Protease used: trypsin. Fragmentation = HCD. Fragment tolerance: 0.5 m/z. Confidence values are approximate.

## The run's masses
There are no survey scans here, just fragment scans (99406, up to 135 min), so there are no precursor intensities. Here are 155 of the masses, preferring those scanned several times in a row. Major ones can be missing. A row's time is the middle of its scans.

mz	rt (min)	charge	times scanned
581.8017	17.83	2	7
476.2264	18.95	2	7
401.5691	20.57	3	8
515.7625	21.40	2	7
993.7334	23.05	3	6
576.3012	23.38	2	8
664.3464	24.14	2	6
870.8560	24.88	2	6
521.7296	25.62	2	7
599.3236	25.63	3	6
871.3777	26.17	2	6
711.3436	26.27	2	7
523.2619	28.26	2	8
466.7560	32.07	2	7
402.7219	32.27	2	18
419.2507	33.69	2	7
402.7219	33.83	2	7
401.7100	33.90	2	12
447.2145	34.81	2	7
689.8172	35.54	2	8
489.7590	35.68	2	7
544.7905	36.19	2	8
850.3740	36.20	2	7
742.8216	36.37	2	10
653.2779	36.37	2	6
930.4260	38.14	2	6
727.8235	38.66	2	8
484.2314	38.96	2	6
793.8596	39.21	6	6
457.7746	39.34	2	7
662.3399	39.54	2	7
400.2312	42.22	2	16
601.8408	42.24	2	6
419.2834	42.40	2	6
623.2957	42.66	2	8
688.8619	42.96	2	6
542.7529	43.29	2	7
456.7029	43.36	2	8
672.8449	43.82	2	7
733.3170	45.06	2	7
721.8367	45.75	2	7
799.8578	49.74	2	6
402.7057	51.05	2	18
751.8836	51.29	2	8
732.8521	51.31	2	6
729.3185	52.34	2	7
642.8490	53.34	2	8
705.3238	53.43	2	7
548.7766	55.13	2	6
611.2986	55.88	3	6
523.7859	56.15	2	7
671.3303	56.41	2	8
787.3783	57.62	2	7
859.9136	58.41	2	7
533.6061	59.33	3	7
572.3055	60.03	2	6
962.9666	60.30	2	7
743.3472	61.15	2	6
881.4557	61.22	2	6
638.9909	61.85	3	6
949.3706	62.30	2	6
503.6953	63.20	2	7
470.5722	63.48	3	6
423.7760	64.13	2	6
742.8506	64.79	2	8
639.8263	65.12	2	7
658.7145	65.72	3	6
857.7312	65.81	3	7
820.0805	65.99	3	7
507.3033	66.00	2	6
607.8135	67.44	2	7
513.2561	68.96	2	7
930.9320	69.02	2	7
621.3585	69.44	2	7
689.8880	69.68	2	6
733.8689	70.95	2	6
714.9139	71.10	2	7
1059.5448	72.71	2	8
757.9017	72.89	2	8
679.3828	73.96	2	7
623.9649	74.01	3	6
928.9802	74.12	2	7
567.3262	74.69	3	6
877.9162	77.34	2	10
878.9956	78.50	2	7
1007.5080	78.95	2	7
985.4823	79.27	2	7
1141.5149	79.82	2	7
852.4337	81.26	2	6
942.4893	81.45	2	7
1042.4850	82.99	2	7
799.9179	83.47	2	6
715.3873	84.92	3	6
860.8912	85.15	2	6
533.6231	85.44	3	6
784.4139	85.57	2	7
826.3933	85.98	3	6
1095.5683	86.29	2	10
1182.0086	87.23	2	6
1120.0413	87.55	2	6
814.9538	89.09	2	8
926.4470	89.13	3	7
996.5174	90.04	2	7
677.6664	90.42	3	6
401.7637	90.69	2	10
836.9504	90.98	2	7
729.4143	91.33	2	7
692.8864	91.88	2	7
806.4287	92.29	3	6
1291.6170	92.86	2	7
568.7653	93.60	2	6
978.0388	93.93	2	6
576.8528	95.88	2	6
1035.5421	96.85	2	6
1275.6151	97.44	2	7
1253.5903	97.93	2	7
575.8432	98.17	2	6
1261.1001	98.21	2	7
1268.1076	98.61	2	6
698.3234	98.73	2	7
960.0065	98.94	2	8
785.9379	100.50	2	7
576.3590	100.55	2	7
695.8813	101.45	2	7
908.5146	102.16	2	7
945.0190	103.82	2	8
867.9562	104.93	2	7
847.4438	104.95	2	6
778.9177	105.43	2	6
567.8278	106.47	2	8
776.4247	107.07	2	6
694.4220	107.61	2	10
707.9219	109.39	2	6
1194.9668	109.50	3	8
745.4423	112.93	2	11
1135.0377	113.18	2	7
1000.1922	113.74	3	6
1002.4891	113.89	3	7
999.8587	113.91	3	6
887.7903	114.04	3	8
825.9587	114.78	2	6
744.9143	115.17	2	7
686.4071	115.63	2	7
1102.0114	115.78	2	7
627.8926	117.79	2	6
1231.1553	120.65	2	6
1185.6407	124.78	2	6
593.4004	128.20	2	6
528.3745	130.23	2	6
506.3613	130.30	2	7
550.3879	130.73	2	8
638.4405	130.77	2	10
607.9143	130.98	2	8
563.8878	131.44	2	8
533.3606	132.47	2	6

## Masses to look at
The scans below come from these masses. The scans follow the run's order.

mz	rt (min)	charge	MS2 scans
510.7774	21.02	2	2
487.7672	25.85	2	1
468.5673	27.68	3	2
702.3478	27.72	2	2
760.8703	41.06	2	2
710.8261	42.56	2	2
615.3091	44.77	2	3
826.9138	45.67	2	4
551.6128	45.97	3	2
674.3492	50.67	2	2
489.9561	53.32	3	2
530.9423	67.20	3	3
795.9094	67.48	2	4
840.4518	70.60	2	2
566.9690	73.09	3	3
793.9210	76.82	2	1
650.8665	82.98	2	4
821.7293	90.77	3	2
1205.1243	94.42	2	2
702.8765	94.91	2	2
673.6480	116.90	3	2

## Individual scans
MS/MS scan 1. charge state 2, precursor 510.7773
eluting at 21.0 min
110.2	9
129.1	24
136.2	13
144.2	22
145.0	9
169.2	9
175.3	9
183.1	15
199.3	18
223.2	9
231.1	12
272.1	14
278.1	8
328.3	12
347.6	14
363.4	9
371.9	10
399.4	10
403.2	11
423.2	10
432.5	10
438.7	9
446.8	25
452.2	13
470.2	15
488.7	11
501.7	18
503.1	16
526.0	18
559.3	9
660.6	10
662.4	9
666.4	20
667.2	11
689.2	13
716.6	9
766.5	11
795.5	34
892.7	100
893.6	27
Ranked matches: {"KPETINYR": 0.90}
Peak annotations:
136.2 imm(Y)
175.3 y1
446.8 y7^2
452.2 y3
501.7 p-H2O^2
666.4 y5
795.5 y6
892.7 y7
893.6 y7 iso1

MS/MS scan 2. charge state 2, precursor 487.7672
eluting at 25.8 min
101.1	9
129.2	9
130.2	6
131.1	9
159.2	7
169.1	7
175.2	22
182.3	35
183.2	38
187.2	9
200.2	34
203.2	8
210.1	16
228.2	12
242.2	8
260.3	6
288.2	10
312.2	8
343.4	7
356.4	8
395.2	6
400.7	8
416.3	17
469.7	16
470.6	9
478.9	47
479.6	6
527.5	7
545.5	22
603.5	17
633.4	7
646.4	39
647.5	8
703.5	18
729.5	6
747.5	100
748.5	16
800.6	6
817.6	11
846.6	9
Ranked matches: {"QVTTEQLR": 0.99}
Peak annotations:
101.1 a1
175.2 y1
200.2 a2
210.1 b2-H2O
228.2 b2
288.2 y2
312.2 b3-NH3
416.3 y3
478.9 p-H2O^2
527.5 y4-H2O
545.5 y4
646.4 y5
647.5 y5 iso1
729.5 y6-H2O
747.5 y6
748.5 y6 iso1
800.6 b7
846.6 y7

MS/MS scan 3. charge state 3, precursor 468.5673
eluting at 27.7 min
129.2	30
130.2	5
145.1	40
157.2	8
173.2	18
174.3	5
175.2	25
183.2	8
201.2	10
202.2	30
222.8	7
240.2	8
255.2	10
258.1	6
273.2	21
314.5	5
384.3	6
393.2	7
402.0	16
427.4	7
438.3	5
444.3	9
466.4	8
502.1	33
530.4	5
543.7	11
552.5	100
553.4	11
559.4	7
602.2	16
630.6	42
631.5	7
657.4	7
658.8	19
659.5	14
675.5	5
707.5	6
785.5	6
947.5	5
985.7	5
Ranked matches: {"SGGVTAEQDDLRR": 0.99}
Peak annotations:
145.1 b2
157.2 y1-H2O
175.2 y1
202.2 b3
222.8 y3^2
273.2 a4
384.3 b5-H2O
427.4 y3-NH3
444.3 y3
466.4 y7^2
502.1 y8^2
543.7 y9-H2O^2 or y9-NH3^2
552.5 y9^2
559.4 y4
602.2 b7 or y10^2
630.6 y11^2
657.4 y5-NH3
658.8 y12^2

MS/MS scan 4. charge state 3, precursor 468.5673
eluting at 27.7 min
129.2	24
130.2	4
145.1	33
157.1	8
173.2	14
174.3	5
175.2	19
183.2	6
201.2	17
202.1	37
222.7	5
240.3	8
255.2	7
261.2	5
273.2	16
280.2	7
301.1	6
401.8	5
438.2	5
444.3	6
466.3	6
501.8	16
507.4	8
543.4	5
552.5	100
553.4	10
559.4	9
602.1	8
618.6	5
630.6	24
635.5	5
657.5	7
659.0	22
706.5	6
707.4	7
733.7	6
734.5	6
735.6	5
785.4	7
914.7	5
Same precursor as scan 3 and at about the same time. Shared peaks include that scan's y3, y3^2, y4, y7^2, y8^2, y9^2, y11^2 and y12^2.
Ranked matches: {"SGGVTAEQDDLRR": 0.99}
Peak annotations:
145.1 b2
157.1 y1-H2O
175.2 y1
202.1 b3
222.7 y3^2
273.2 a4
280.2 y4^2
301.1 b4
444.3 y3
466.3 y7^2
501.8 y8^2
543.4 y9-H2O^2
552.5 y9^2
559.4 y4
602.1 y10^2
630.6 y11^2
657.5 y5-NH3
659.0 y12^2
785.4 y6-NH3

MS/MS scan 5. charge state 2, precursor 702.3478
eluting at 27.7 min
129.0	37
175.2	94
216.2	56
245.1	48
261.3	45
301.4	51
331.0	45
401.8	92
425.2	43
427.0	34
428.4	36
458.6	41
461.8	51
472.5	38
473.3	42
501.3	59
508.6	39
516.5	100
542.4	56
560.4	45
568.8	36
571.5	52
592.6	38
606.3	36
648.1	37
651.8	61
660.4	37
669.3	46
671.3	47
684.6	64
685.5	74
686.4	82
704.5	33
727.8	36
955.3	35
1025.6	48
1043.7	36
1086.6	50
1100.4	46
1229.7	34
Ranked matches: {"SGGVTAEQDDLRR": 0.90}
Peak annotations:
175.2 y1
301.4 b4
331.0 y2
401.8 y6^2
473.3 b6
1229.7 b12

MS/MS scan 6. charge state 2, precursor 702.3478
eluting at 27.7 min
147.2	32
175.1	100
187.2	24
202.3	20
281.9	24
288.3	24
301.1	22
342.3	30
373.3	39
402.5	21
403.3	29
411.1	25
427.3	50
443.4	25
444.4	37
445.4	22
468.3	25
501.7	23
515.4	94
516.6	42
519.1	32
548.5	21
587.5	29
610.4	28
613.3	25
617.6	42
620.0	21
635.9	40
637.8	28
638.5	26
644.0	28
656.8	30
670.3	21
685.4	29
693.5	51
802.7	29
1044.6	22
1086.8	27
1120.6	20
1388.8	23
The same neutral mass as scan 3, in a different charge state and at about the same time. Recurring here: scan 3's b3, y1, y3 and y8^2.
Ranked matches: {"SGGVTAEQDDLRR": 0.99}
Peak annotations:
175.1 y1
202.3 b3
301.1 b4
427.3 y3-NH3
444.4 y3
501.7 y8^2
693.5 p-H2O^2
802.7 y6

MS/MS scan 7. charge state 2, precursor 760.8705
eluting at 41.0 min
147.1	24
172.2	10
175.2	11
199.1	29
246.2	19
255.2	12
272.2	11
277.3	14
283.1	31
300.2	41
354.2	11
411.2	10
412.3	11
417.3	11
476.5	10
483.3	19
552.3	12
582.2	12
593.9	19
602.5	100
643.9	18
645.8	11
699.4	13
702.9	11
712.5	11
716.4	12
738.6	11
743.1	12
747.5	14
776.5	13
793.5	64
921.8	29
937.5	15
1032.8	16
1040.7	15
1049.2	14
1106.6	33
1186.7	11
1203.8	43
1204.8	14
Ranked matches: {"DTTPGQQGQNFTVK": 0.99}
Peak annotations:
147.1 y1
199.1 b2-H2O
246.2 y2
300.2 b3-H2O
582.2 b6-H2O
602.5 y11^2
776.5 y7-NH3
793.5 y7
1106.6 y10
1203.8 y11
1204.8 y11 iso1

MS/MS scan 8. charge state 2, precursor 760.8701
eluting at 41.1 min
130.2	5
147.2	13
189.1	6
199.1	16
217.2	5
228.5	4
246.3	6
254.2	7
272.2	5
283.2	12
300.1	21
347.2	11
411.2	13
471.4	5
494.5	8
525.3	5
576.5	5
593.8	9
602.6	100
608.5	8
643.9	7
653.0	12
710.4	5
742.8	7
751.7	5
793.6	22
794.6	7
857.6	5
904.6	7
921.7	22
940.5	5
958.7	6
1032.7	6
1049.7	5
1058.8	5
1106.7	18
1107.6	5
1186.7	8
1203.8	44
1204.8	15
The same precursor as scan 7 and at about the same time. The peaks in common include that scan's y1, y2, y7, y10, y11 and y11^2.
Ranked matches: {"DTTPGQQGQNFTVK": 0.99}
Peak annotations:
130.2 y1-NH3
147.2 y1
189.1 a2
199.1 b2-H2O
217.2 b2
246.3 y2
300.1 b3-H2O
347.2 y3
494.5 y4
525.3 y9^2
602.6 y11^2
608.5 y5
643.9 y12-H2O^2
653.0 y12^2
710.4 b7-H2O
793.6 y7
794.6 y7 iso1
904.6 y8-NH3
921.7 y8
1032.7 y9-NH3
1049.7 y9
1106.7 y10
1107.6 y10 iso1
1186.7 y11-NH3
1203.8 y11
1204.8 y11 iso1

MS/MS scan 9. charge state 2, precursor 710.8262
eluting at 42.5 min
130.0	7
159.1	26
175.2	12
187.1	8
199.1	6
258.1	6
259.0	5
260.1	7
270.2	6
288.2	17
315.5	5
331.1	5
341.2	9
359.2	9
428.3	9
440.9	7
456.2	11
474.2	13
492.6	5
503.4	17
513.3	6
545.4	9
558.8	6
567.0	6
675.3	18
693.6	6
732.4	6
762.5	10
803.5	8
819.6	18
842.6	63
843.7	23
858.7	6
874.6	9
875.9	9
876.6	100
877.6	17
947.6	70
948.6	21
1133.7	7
Ranked matches: {"ADTWAGGSGDATGVR": 0.99}
Peak annotations:
175.2 y1
187.1 b2
260.1 a3
270.2 b3-H2O
288.2 b3
331.1 y3
456.2 b4-H2O
474.2 b4
503.4 y5
545.4 b5
675.3 y7
762.5 y8
803.5 b9
819.6 y9
858.7 y10-H2O
876.6 y10
877.6 y10 iso1
947.6 y11
948.6 y11 iso1
1133.7 y12

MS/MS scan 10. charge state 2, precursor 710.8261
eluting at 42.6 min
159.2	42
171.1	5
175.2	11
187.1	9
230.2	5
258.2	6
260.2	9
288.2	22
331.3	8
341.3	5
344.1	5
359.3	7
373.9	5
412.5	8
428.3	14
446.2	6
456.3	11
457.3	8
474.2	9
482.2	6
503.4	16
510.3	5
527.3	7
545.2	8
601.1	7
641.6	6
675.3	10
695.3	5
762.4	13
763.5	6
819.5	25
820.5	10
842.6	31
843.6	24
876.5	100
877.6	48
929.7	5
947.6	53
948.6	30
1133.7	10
Same precursor as scan 9 and at about the same time. Shared peaks include scan 9's y1, y3, y5, y8, y9, y10, y11 and y12.
Ranked matches: {"ADTWAGGSGDATGVR": 0.99}
Peak annotations:
175.2 y1
187.1 b2
260.2 a3
288.2 b3
331.3 y3
446.2 a4
456.3 b4-H2O
474.2 b4
503.4 y5
527.3 b5-H2O
545.2 b5
675.3 y7 or y14^2
762.4 y8
763.5 y8 iso1
819.5 y9
820.5 y9 iso1
876.5 y10
877.6 y10 iso1
947.6 y11
948.6 y11 iso1
1133.7 y12

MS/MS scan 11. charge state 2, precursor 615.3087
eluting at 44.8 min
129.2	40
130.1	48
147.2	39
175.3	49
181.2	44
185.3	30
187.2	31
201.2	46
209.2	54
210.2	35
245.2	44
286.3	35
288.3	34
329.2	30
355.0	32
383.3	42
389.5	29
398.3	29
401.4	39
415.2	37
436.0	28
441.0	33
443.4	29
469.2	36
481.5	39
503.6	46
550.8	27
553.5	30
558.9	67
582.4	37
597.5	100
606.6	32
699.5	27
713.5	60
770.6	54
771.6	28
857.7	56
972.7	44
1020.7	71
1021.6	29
Ranked matches: {"GAEDSGPINTLR": 0.99}
Peak annotations:
129.2 b2
175.3 y1
288.3 y2
389.5 y3
443.4 b5-NH3
503.6 y4
606.6 p-H2O^2
699.5 a8
713.5 y6
770.6 y7
771.6 y7 iso1
857.7 y8
972.7 y9

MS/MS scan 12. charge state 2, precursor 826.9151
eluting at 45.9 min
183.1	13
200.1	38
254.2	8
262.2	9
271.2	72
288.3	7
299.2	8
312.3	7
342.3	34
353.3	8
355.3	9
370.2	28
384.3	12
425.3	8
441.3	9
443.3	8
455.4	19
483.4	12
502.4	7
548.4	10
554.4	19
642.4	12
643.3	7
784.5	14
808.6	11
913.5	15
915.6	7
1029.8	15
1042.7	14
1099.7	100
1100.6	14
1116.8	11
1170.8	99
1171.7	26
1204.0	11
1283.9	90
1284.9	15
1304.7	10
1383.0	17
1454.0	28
Ranked matches: {"AQAVLAGEETEEHLR": 0.99}
Peak annotations:
183.1 b2-NH3
200.1 b2
254.2 b3-NH3
271.2 b3
288.3 y2
342.3 a4
353.3 b4-NH3
370.2 b4
425.3 y3
455.4 a5
483.4 b5
554.4 y4 or b6
642.4 y11^2
784.5 y6
913.5 y7
1042.7 y8
1099.7 y9 or b11
1170.8 y10
1171.7 y10 iso1
1283.9 y11
1284.9 y11 iso1
1383.0 y12
1454.0 y13

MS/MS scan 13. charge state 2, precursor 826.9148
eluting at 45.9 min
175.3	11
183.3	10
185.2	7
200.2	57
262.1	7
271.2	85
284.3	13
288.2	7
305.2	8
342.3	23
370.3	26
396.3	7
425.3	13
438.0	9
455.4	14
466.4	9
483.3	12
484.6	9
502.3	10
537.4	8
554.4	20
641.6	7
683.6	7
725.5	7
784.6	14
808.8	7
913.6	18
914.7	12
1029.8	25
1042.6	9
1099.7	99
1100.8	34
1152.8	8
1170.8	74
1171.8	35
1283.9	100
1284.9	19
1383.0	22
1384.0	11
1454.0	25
The same precursor as scan 12 and at about the same time. Shared peaks include scan 12's y3, y6, y7, y8, y10, y11, y12 and y13.
Ranked matches: {"AQAVLAGEETEEHLR": 0.99}
Peak annotations:
175.3 y1
183.3 b2-NH3
200.2 b2
271.2 b3
288.2 y2
342.3 a4
370.3 b4
425.3 y3
455.4 a5
466.4 b5-NH3
483.3 b5
537.4 b6-NH3 or y4-NH3
554.4 y4 or b6
683.6 y5
784.6 y6
913.6 y7
914.7 y7 iso1
1042.6 y8
1099.7 y9 or b11
1152.8 y10-H2O
1170.8 y10
1171.8 y10 iso1
1283.9 y11
1284.9 y11 iso1
1383.0 y12
1384.0 y12 iso1
1454.0 y13

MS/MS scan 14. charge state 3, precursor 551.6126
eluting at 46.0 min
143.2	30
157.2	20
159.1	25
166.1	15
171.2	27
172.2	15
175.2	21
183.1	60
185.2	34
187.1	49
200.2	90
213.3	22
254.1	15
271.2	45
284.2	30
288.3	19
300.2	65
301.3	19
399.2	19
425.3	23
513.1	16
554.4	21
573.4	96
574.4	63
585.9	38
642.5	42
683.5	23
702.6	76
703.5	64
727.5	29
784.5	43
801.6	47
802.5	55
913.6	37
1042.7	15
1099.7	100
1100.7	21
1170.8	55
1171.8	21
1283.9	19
The same neutral mass as scan 12, at another charge and at about the same time. Recurring here: that scan's y2, y3, y6, y7, y8, y10, y11 and y11^2.
Ranked matches: {"AQAVLAGEETEEHLR": 0.99}
Peak annotations:
157.2 y1-H2O
175.2 y1
200.2 b2
213.3 y3^2
254.1 b3-NH3
271.2 b3
288.3 y2
425.3 y3
513.1 y8-H2O^2
554.4 y4 or b6
585.9 y10^2
642.5 y11^2
683.5 y5 or b13^2
727.5 y13^2
784.5 y6
913.6 y7
1042.7 y8
1099.7 y9 or b11
1170.8 y10
1171.8 y10 iso1
1283.9 y11

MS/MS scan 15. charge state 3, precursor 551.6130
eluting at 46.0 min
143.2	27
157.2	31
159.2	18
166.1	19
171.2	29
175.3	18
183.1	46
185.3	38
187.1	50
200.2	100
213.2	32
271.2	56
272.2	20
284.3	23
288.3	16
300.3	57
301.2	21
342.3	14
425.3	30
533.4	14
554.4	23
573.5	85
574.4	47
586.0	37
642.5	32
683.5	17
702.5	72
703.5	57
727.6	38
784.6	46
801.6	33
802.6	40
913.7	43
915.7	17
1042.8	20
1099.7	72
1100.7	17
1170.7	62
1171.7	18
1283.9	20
The same precursor as scan 14 and at about the same time. The peaks in common include scan 14's y6, y7, y8, y10, y10^2, y11, y11^2 and y13^2.
Ranked matches: {"AQAVLAGEETEEHLR": 0.99}
Peak annotations:
157.2 y1-H2O
175.3 y1
200.2 b2
213.2 y3^2
271.2 b3
288.3 y2
342.3 y5^2 or a4
425.3 y3
554.4 y4 or b6
586.0 y10^2
642.5 y11^2
683.5 y5 or b13^2
727.6 y13^2
784.6 y6
913.7 y7
1042.8 y8
1099.7 b11 or y9
1170.7 y10
1171.7 y10 iso1
1283.9 y11

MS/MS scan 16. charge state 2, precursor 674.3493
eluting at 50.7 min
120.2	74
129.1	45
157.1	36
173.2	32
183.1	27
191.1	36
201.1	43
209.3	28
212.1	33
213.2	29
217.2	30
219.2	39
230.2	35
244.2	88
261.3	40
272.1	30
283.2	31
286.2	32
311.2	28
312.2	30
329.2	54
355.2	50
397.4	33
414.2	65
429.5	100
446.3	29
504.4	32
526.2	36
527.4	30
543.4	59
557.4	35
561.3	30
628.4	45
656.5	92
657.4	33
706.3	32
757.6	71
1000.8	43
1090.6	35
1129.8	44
Ranked matches: {"FAEGSVTLNPGQK": 0.99}
Peak annotations:
129.1 y1-H2O
191.1 a2
219.2 b2
329.2 y6^2
429.5 y4
543.4 y5
656.5 y6
657.4 y6 iso1
757.6 y7
1000.8 y10
1129.8 y11

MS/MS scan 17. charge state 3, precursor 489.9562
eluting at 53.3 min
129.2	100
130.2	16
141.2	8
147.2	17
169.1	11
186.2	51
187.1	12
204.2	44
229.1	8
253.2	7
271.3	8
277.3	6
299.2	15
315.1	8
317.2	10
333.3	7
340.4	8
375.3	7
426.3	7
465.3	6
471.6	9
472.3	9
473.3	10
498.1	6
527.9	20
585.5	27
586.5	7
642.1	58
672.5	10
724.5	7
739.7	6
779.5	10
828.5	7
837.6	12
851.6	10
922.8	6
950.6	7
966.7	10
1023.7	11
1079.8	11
Ranked matches: {"GKIDLIRPELEGK": 0.99}
Peak annotations:
129.2 y1-H2O
147.2 y1
169.1 b2-NH3
186.2 b2
204.2 y2
299.2 b3
333.3 y3
471.6 y8^2
527.9 y9^2
585.5 y10^2
642.1 y11^2
672.5 y6
779.5 b7-NH3
828.5 y7

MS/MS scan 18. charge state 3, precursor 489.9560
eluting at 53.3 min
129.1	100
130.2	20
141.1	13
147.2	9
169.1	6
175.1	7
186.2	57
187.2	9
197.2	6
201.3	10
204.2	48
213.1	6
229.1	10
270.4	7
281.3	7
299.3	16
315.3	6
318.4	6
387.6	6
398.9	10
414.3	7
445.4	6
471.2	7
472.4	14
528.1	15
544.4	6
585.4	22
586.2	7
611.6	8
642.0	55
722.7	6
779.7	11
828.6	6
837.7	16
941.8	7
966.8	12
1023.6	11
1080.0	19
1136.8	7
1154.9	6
The same precursor as scan 17 and at about the same time. The peaks in common include that scan's b2, b3, y1, y2, y7, y9^2, y10^2 and y11^2.
Ranked matches: {"GKIDLIRPELEGK": 0.99}
Peak annotations:
129.1 y1-H2O
147.2 y1
186.2 b2
204.2 y2
281.3 b3-H2O
299.3 b3
315.3 y3-H2O
398.9 b7^2
414.3 b4
528.1 y9^2
585.4 y10^2
642.0 y11^2
828.6 y7
941.8 y8

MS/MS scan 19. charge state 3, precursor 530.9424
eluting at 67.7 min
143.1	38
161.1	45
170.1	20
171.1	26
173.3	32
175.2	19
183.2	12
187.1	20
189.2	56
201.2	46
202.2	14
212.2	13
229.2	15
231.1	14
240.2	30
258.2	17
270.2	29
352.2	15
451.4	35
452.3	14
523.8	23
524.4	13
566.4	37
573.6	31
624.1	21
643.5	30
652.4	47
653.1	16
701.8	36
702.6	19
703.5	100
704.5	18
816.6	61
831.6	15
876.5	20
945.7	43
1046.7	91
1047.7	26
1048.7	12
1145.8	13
Ranked matches: {"STVGTVTEIHDYLR": 0.99}
Peak annotations:
161.1 a2
171.1 b2-H2O
173.3 b4^2
175.2 y1
189.2 b2
270.2 b3-H2O or y2-H2O
451.4 y3
452.3 y3 iso1
523.8 y8^2
566.4 y4
573.6 y9^2
624.1 y10^2
643.5 b12-H2O^2 or y11-H2O^2
652.4 y11^2 or b12^2
701.8 y12^2
703.5 y5
704.5 y5 iso1
816.6 y6
945.7 y7
1046.7 y8
1047.7 y8 iso1
1145.8 y9

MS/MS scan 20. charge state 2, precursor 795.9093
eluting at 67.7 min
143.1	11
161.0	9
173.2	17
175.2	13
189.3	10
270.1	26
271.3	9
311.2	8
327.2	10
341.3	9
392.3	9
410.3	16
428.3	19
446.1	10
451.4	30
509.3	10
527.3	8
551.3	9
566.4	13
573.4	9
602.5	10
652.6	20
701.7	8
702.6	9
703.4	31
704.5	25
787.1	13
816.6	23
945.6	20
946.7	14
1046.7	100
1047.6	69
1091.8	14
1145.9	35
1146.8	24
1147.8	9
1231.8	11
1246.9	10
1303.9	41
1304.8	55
Same neutral mass as scan 19, in a different charge state and at about the same time. Recurring here: scan 19's y3, y4, y5, y6, y7, y8, y9 and y9^2.
Ranked matches: {"STVGTVTEIHDYLR": 0.99}
Peak annotations:
175.2 y1
189.3 b2
327.2 b4-H2O
428.3 b5-H2O
451.4 y3
527.3 b6-H2O
566.4 y4
573.4 y9^2
652.6 y11^2 or b12^2
703.4 y5
787.1 p-H2O^2
816.6 y6
945.6 y7
946.7 y7 iso1
1046.7 y8
1047.6 y8 iso1
1145.9 y9
1146.8 y9 iso1
1246.9 y10
1303.9 y11

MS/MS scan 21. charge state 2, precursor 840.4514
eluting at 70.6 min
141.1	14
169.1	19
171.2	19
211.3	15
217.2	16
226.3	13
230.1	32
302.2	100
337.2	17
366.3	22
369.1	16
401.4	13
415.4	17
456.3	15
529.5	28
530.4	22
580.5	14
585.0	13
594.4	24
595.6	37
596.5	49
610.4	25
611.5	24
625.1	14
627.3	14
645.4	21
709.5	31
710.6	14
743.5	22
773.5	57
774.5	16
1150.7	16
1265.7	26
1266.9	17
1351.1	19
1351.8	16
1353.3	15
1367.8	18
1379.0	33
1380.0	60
Ranked matches: {"VDVTEQAGRPLVIPAD": 0.90}
Peak annotations:
302.2 y3
415.4 y4 or b4
627.3 y6
743.5 b7
1265.7 y12 or b12
1379.0 b13

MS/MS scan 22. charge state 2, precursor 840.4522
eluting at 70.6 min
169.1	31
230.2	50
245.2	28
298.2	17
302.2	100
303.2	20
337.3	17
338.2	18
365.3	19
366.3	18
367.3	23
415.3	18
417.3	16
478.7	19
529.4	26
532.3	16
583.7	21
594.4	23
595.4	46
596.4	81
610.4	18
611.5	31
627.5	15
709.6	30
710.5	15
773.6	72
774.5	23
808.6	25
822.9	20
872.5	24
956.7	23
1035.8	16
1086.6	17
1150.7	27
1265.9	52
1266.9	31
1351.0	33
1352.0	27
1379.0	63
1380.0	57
The same precursor as scan 21 and at about the same time. Recurring here: that scan's b13, y3 and y6.
Ranked matches: {"VDVTEQAGRPLVIPAD": 0.90}
Peak annotations:
302.2 y3
415.3 y4 or b4
627.5 y6
956.7 b9
1035.8 b10-H2O
1265.9 y12
1266.9 y12 iso1
1379.0 b13
1380.0 b13 iso1

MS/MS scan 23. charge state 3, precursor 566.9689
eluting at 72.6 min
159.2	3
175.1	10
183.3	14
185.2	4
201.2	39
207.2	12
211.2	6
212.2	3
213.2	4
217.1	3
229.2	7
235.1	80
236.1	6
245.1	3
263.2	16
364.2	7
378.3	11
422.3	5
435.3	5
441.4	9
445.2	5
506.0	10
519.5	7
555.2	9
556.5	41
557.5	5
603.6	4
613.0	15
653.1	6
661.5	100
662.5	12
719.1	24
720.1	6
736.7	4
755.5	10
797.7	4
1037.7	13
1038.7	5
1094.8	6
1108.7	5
Ranked matches: {"DFDPLTGQLRPGAGVR": 0.90}
Peak annotations:
175.1 y1
235.1 a2
245.1 b2-H2O
263.2 b2
378.3 b3
441.4 y5-H2O or y13^3
506.0 y10^2
556.5 y6 or y11^2
613.0 y12^2
661.5 y13^2
719.1 y14^2

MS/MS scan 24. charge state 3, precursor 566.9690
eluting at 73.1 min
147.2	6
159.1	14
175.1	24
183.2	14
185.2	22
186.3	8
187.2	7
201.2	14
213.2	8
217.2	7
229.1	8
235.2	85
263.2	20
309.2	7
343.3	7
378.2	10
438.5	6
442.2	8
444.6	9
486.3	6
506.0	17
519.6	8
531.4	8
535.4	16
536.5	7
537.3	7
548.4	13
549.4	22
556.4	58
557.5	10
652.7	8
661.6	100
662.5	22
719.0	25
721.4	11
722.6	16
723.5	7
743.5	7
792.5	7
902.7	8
The same precursor as scan 23. Shared peaks include that scan's b2, b3, y1, y10^2, y13^2 and y14^2.
Ranked matches: {"DFDPLTGQLRPGAGVR": 0.90}
Peak annotations:
175.1 y1
235.2 a2
263.2 b2
378.2 b3
442.2 y5-NH3
506.0 y10^2
556.4 y6
557.5 y6 iso1
661.6 y13^2
719.0 y14^2
792.5 y15^2

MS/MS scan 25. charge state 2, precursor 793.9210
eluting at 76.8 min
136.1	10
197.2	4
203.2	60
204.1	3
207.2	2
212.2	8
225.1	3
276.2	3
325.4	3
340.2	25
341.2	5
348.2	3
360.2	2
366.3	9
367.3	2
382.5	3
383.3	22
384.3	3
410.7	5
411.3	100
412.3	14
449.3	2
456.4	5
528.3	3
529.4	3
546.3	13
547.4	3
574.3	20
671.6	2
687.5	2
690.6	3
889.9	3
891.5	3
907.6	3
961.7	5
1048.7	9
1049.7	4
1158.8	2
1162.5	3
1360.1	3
Ranked matches: {"GGVPNLSAAEAYPLAR with an M+1 precursor": 0.60}
Peak annotations:
136.1 imm(Y)
197.2 b3-NH3
456.4 y4
690.6 y6
961.7 y9
1048.7 y10
1049.7 y10 iso1

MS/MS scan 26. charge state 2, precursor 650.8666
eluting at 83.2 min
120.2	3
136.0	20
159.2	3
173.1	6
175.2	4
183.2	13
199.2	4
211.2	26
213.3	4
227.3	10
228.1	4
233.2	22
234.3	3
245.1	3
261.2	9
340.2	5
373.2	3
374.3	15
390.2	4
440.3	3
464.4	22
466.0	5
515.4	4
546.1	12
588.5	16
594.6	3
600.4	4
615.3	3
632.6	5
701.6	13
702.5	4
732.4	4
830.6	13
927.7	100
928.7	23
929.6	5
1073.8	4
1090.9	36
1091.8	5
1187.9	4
Ranked matches: {"LPYPELSALAAR": 0.99}
Peak annotations:
136.0 imm(Y)
175.2 y1
183.2 a2
211.2 b2
374.3 b3
464.4 y9^2
546.1 y10^2
588.5 y6
594.6 y11^2
600.4 b5
701.6 y7
702.5 y7 iso1
830.6 y8
927.7 y9
928.7 y9 iso1
1073.8 y10-NH3
1090.9 y10
1091.8 y10 iso1
1187.9 y11

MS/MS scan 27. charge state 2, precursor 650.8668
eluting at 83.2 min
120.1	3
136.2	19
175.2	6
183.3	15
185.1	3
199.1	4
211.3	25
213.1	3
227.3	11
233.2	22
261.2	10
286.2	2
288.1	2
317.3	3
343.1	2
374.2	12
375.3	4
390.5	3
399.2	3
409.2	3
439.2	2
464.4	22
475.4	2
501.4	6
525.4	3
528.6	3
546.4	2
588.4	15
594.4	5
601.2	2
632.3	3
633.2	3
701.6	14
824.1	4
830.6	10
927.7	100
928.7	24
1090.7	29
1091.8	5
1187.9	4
The same precursor as scan 26 and at about the same time. Shared peaks include scan 26's y1, y6, y7, y8, y9, y9^2, y10 and y11^2.
Ranked matches: {"LPYPELSALAAR": 0.99}
Peak annotations:
136.2 imm(Y)
175.2 y1
183.3 a2
211.3 b2
317.3 y3
374.2 b3
464.4 y9^2
501.4 y5
588.4 y6
594.4 y11^2
701.6 y7
830.6 y8
927.7 y9
928.7 y9 iso1
1090.7 y10
1091.8 y10 iso1

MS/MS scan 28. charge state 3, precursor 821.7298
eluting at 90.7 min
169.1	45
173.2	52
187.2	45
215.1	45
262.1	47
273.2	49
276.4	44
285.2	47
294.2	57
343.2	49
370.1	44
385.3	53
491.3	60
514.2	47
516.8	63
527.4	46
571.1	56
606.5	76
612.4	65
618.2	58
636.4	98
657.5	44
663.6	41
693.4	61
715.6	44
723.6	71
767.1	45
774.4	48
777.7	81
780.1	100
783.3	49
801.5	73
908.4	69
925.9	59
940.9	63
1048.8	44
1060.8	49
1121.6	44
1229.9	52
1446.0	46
Ranked matches: {"KQC(+57.02)ANLETAIADAEQRGDC(+57.02)ALK with an M+1 precursor": 0.40}
Peak annotations:
491.3 y4
606.5 y5

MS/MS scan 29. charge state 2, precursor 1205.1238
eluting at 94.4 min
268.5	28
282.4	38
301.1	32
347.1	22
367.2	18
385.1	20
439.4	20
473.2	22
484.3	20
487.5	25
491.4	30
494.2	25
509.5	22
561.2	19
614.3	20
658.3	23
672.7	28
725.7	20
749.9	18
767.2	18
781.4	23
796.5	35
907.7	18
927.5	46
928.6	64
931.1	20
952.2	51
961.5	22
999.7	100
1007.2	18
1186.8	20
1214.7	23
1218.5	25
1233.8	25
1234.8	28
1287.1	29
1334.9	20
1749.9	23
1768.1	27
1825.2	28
Ranked matches: {"VTVIATGFGDNTYAAPLGGVVSSGR": 0.90}
Peak annotations:
282.4 b3-H2O
484.3 b5
487.5 y5-H2O
928.6 y10
961.5 b10
999.7 y11
1233.8 y13
1334.9 y14
1749.9 y18-H2O
1768.1 y18

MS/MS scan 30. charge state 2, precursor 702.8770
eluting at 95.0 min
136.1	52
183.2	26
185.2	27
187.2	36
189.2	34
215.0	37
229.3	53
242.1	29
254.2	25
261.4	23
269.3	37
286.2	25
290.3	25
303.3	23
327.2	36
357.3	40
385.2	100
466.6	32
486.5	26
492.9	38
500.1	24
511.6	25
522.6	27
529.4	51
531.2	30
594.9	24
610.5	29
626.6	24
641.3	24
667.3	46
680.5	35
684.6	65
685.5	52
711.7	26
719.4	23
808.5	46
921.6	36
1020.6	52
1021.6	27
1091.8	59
Ranked matches: {"DVVAVLQDVYQR": 0.99}
Peak annotations:
136.1 imm(Y)
187.2 a2
215.0 b2
286.2 a3 or y2-NH3
303.3 y2
385.2 b4
466.6 y3 or b5-H2O
680.5 y5
808.5 y6
921.6 y7
1020.6 y8
1021.6 y8 iso1
1091.8 y9

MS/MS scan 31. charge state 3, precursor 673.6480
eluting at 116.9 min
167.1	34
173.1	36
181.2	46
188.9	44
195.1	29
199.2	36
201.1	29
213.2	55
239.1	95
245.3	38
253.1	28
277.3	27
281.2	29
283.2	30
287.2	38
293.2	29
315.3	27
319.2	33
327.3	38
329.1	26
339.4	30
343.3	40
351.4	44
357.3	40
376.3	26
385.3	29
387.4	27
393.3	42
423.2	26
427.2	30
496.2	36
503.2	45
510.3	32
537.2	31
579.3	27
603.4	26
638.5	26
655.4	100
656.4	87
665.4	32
Ranked matches: no peptide assigned

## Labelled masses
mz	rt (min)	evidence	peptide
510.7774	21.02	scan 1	KPETINYR
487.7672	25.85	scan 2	QVTTEQLR
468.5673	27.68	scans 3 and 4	SGGVTAEQDDLRR
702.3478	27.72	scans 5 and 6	SGGVTAEQDDLRR
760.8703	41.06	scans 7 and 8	DTTPGQQGQNFTVK
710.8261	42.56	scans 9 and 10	ADTWAGGSGDATGVR
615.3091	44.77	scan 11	GAEDSGPINTLR
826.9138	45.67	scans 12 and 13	AQAVLAGEETEEHLR
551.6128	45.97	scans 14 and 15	AQAVLAGEETEEHLR
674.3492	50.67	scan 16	FAEGSVTLNPGQK
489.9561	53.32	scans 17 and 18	GKIDLIRPELEGK
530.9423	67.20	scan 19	STVGTVTEIHDYLR
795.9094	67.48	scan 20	STVGTVTEIHDYLR
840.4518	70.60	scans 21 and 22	VDVTEQAGRPLVIPAD
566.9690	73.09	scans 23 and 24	DFDPLTGQLRPGAGVR
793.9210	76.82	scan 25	GGVPNLSAAEAYPLAR with an M+1 precursor (uncertain)
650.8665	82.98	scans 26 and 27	LPYPELSALAAR
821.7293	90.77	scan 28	KQC(+57.02)ANLETAIADAEQRGDC(+57.02)ALK with an M+1 precursor (only a guess)
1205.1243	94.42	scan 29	VTVIATGFGDNTYAAPLGGVVSSGR
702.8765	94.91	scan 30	DVVAVLQDVYQR
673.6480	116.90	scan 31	not assigned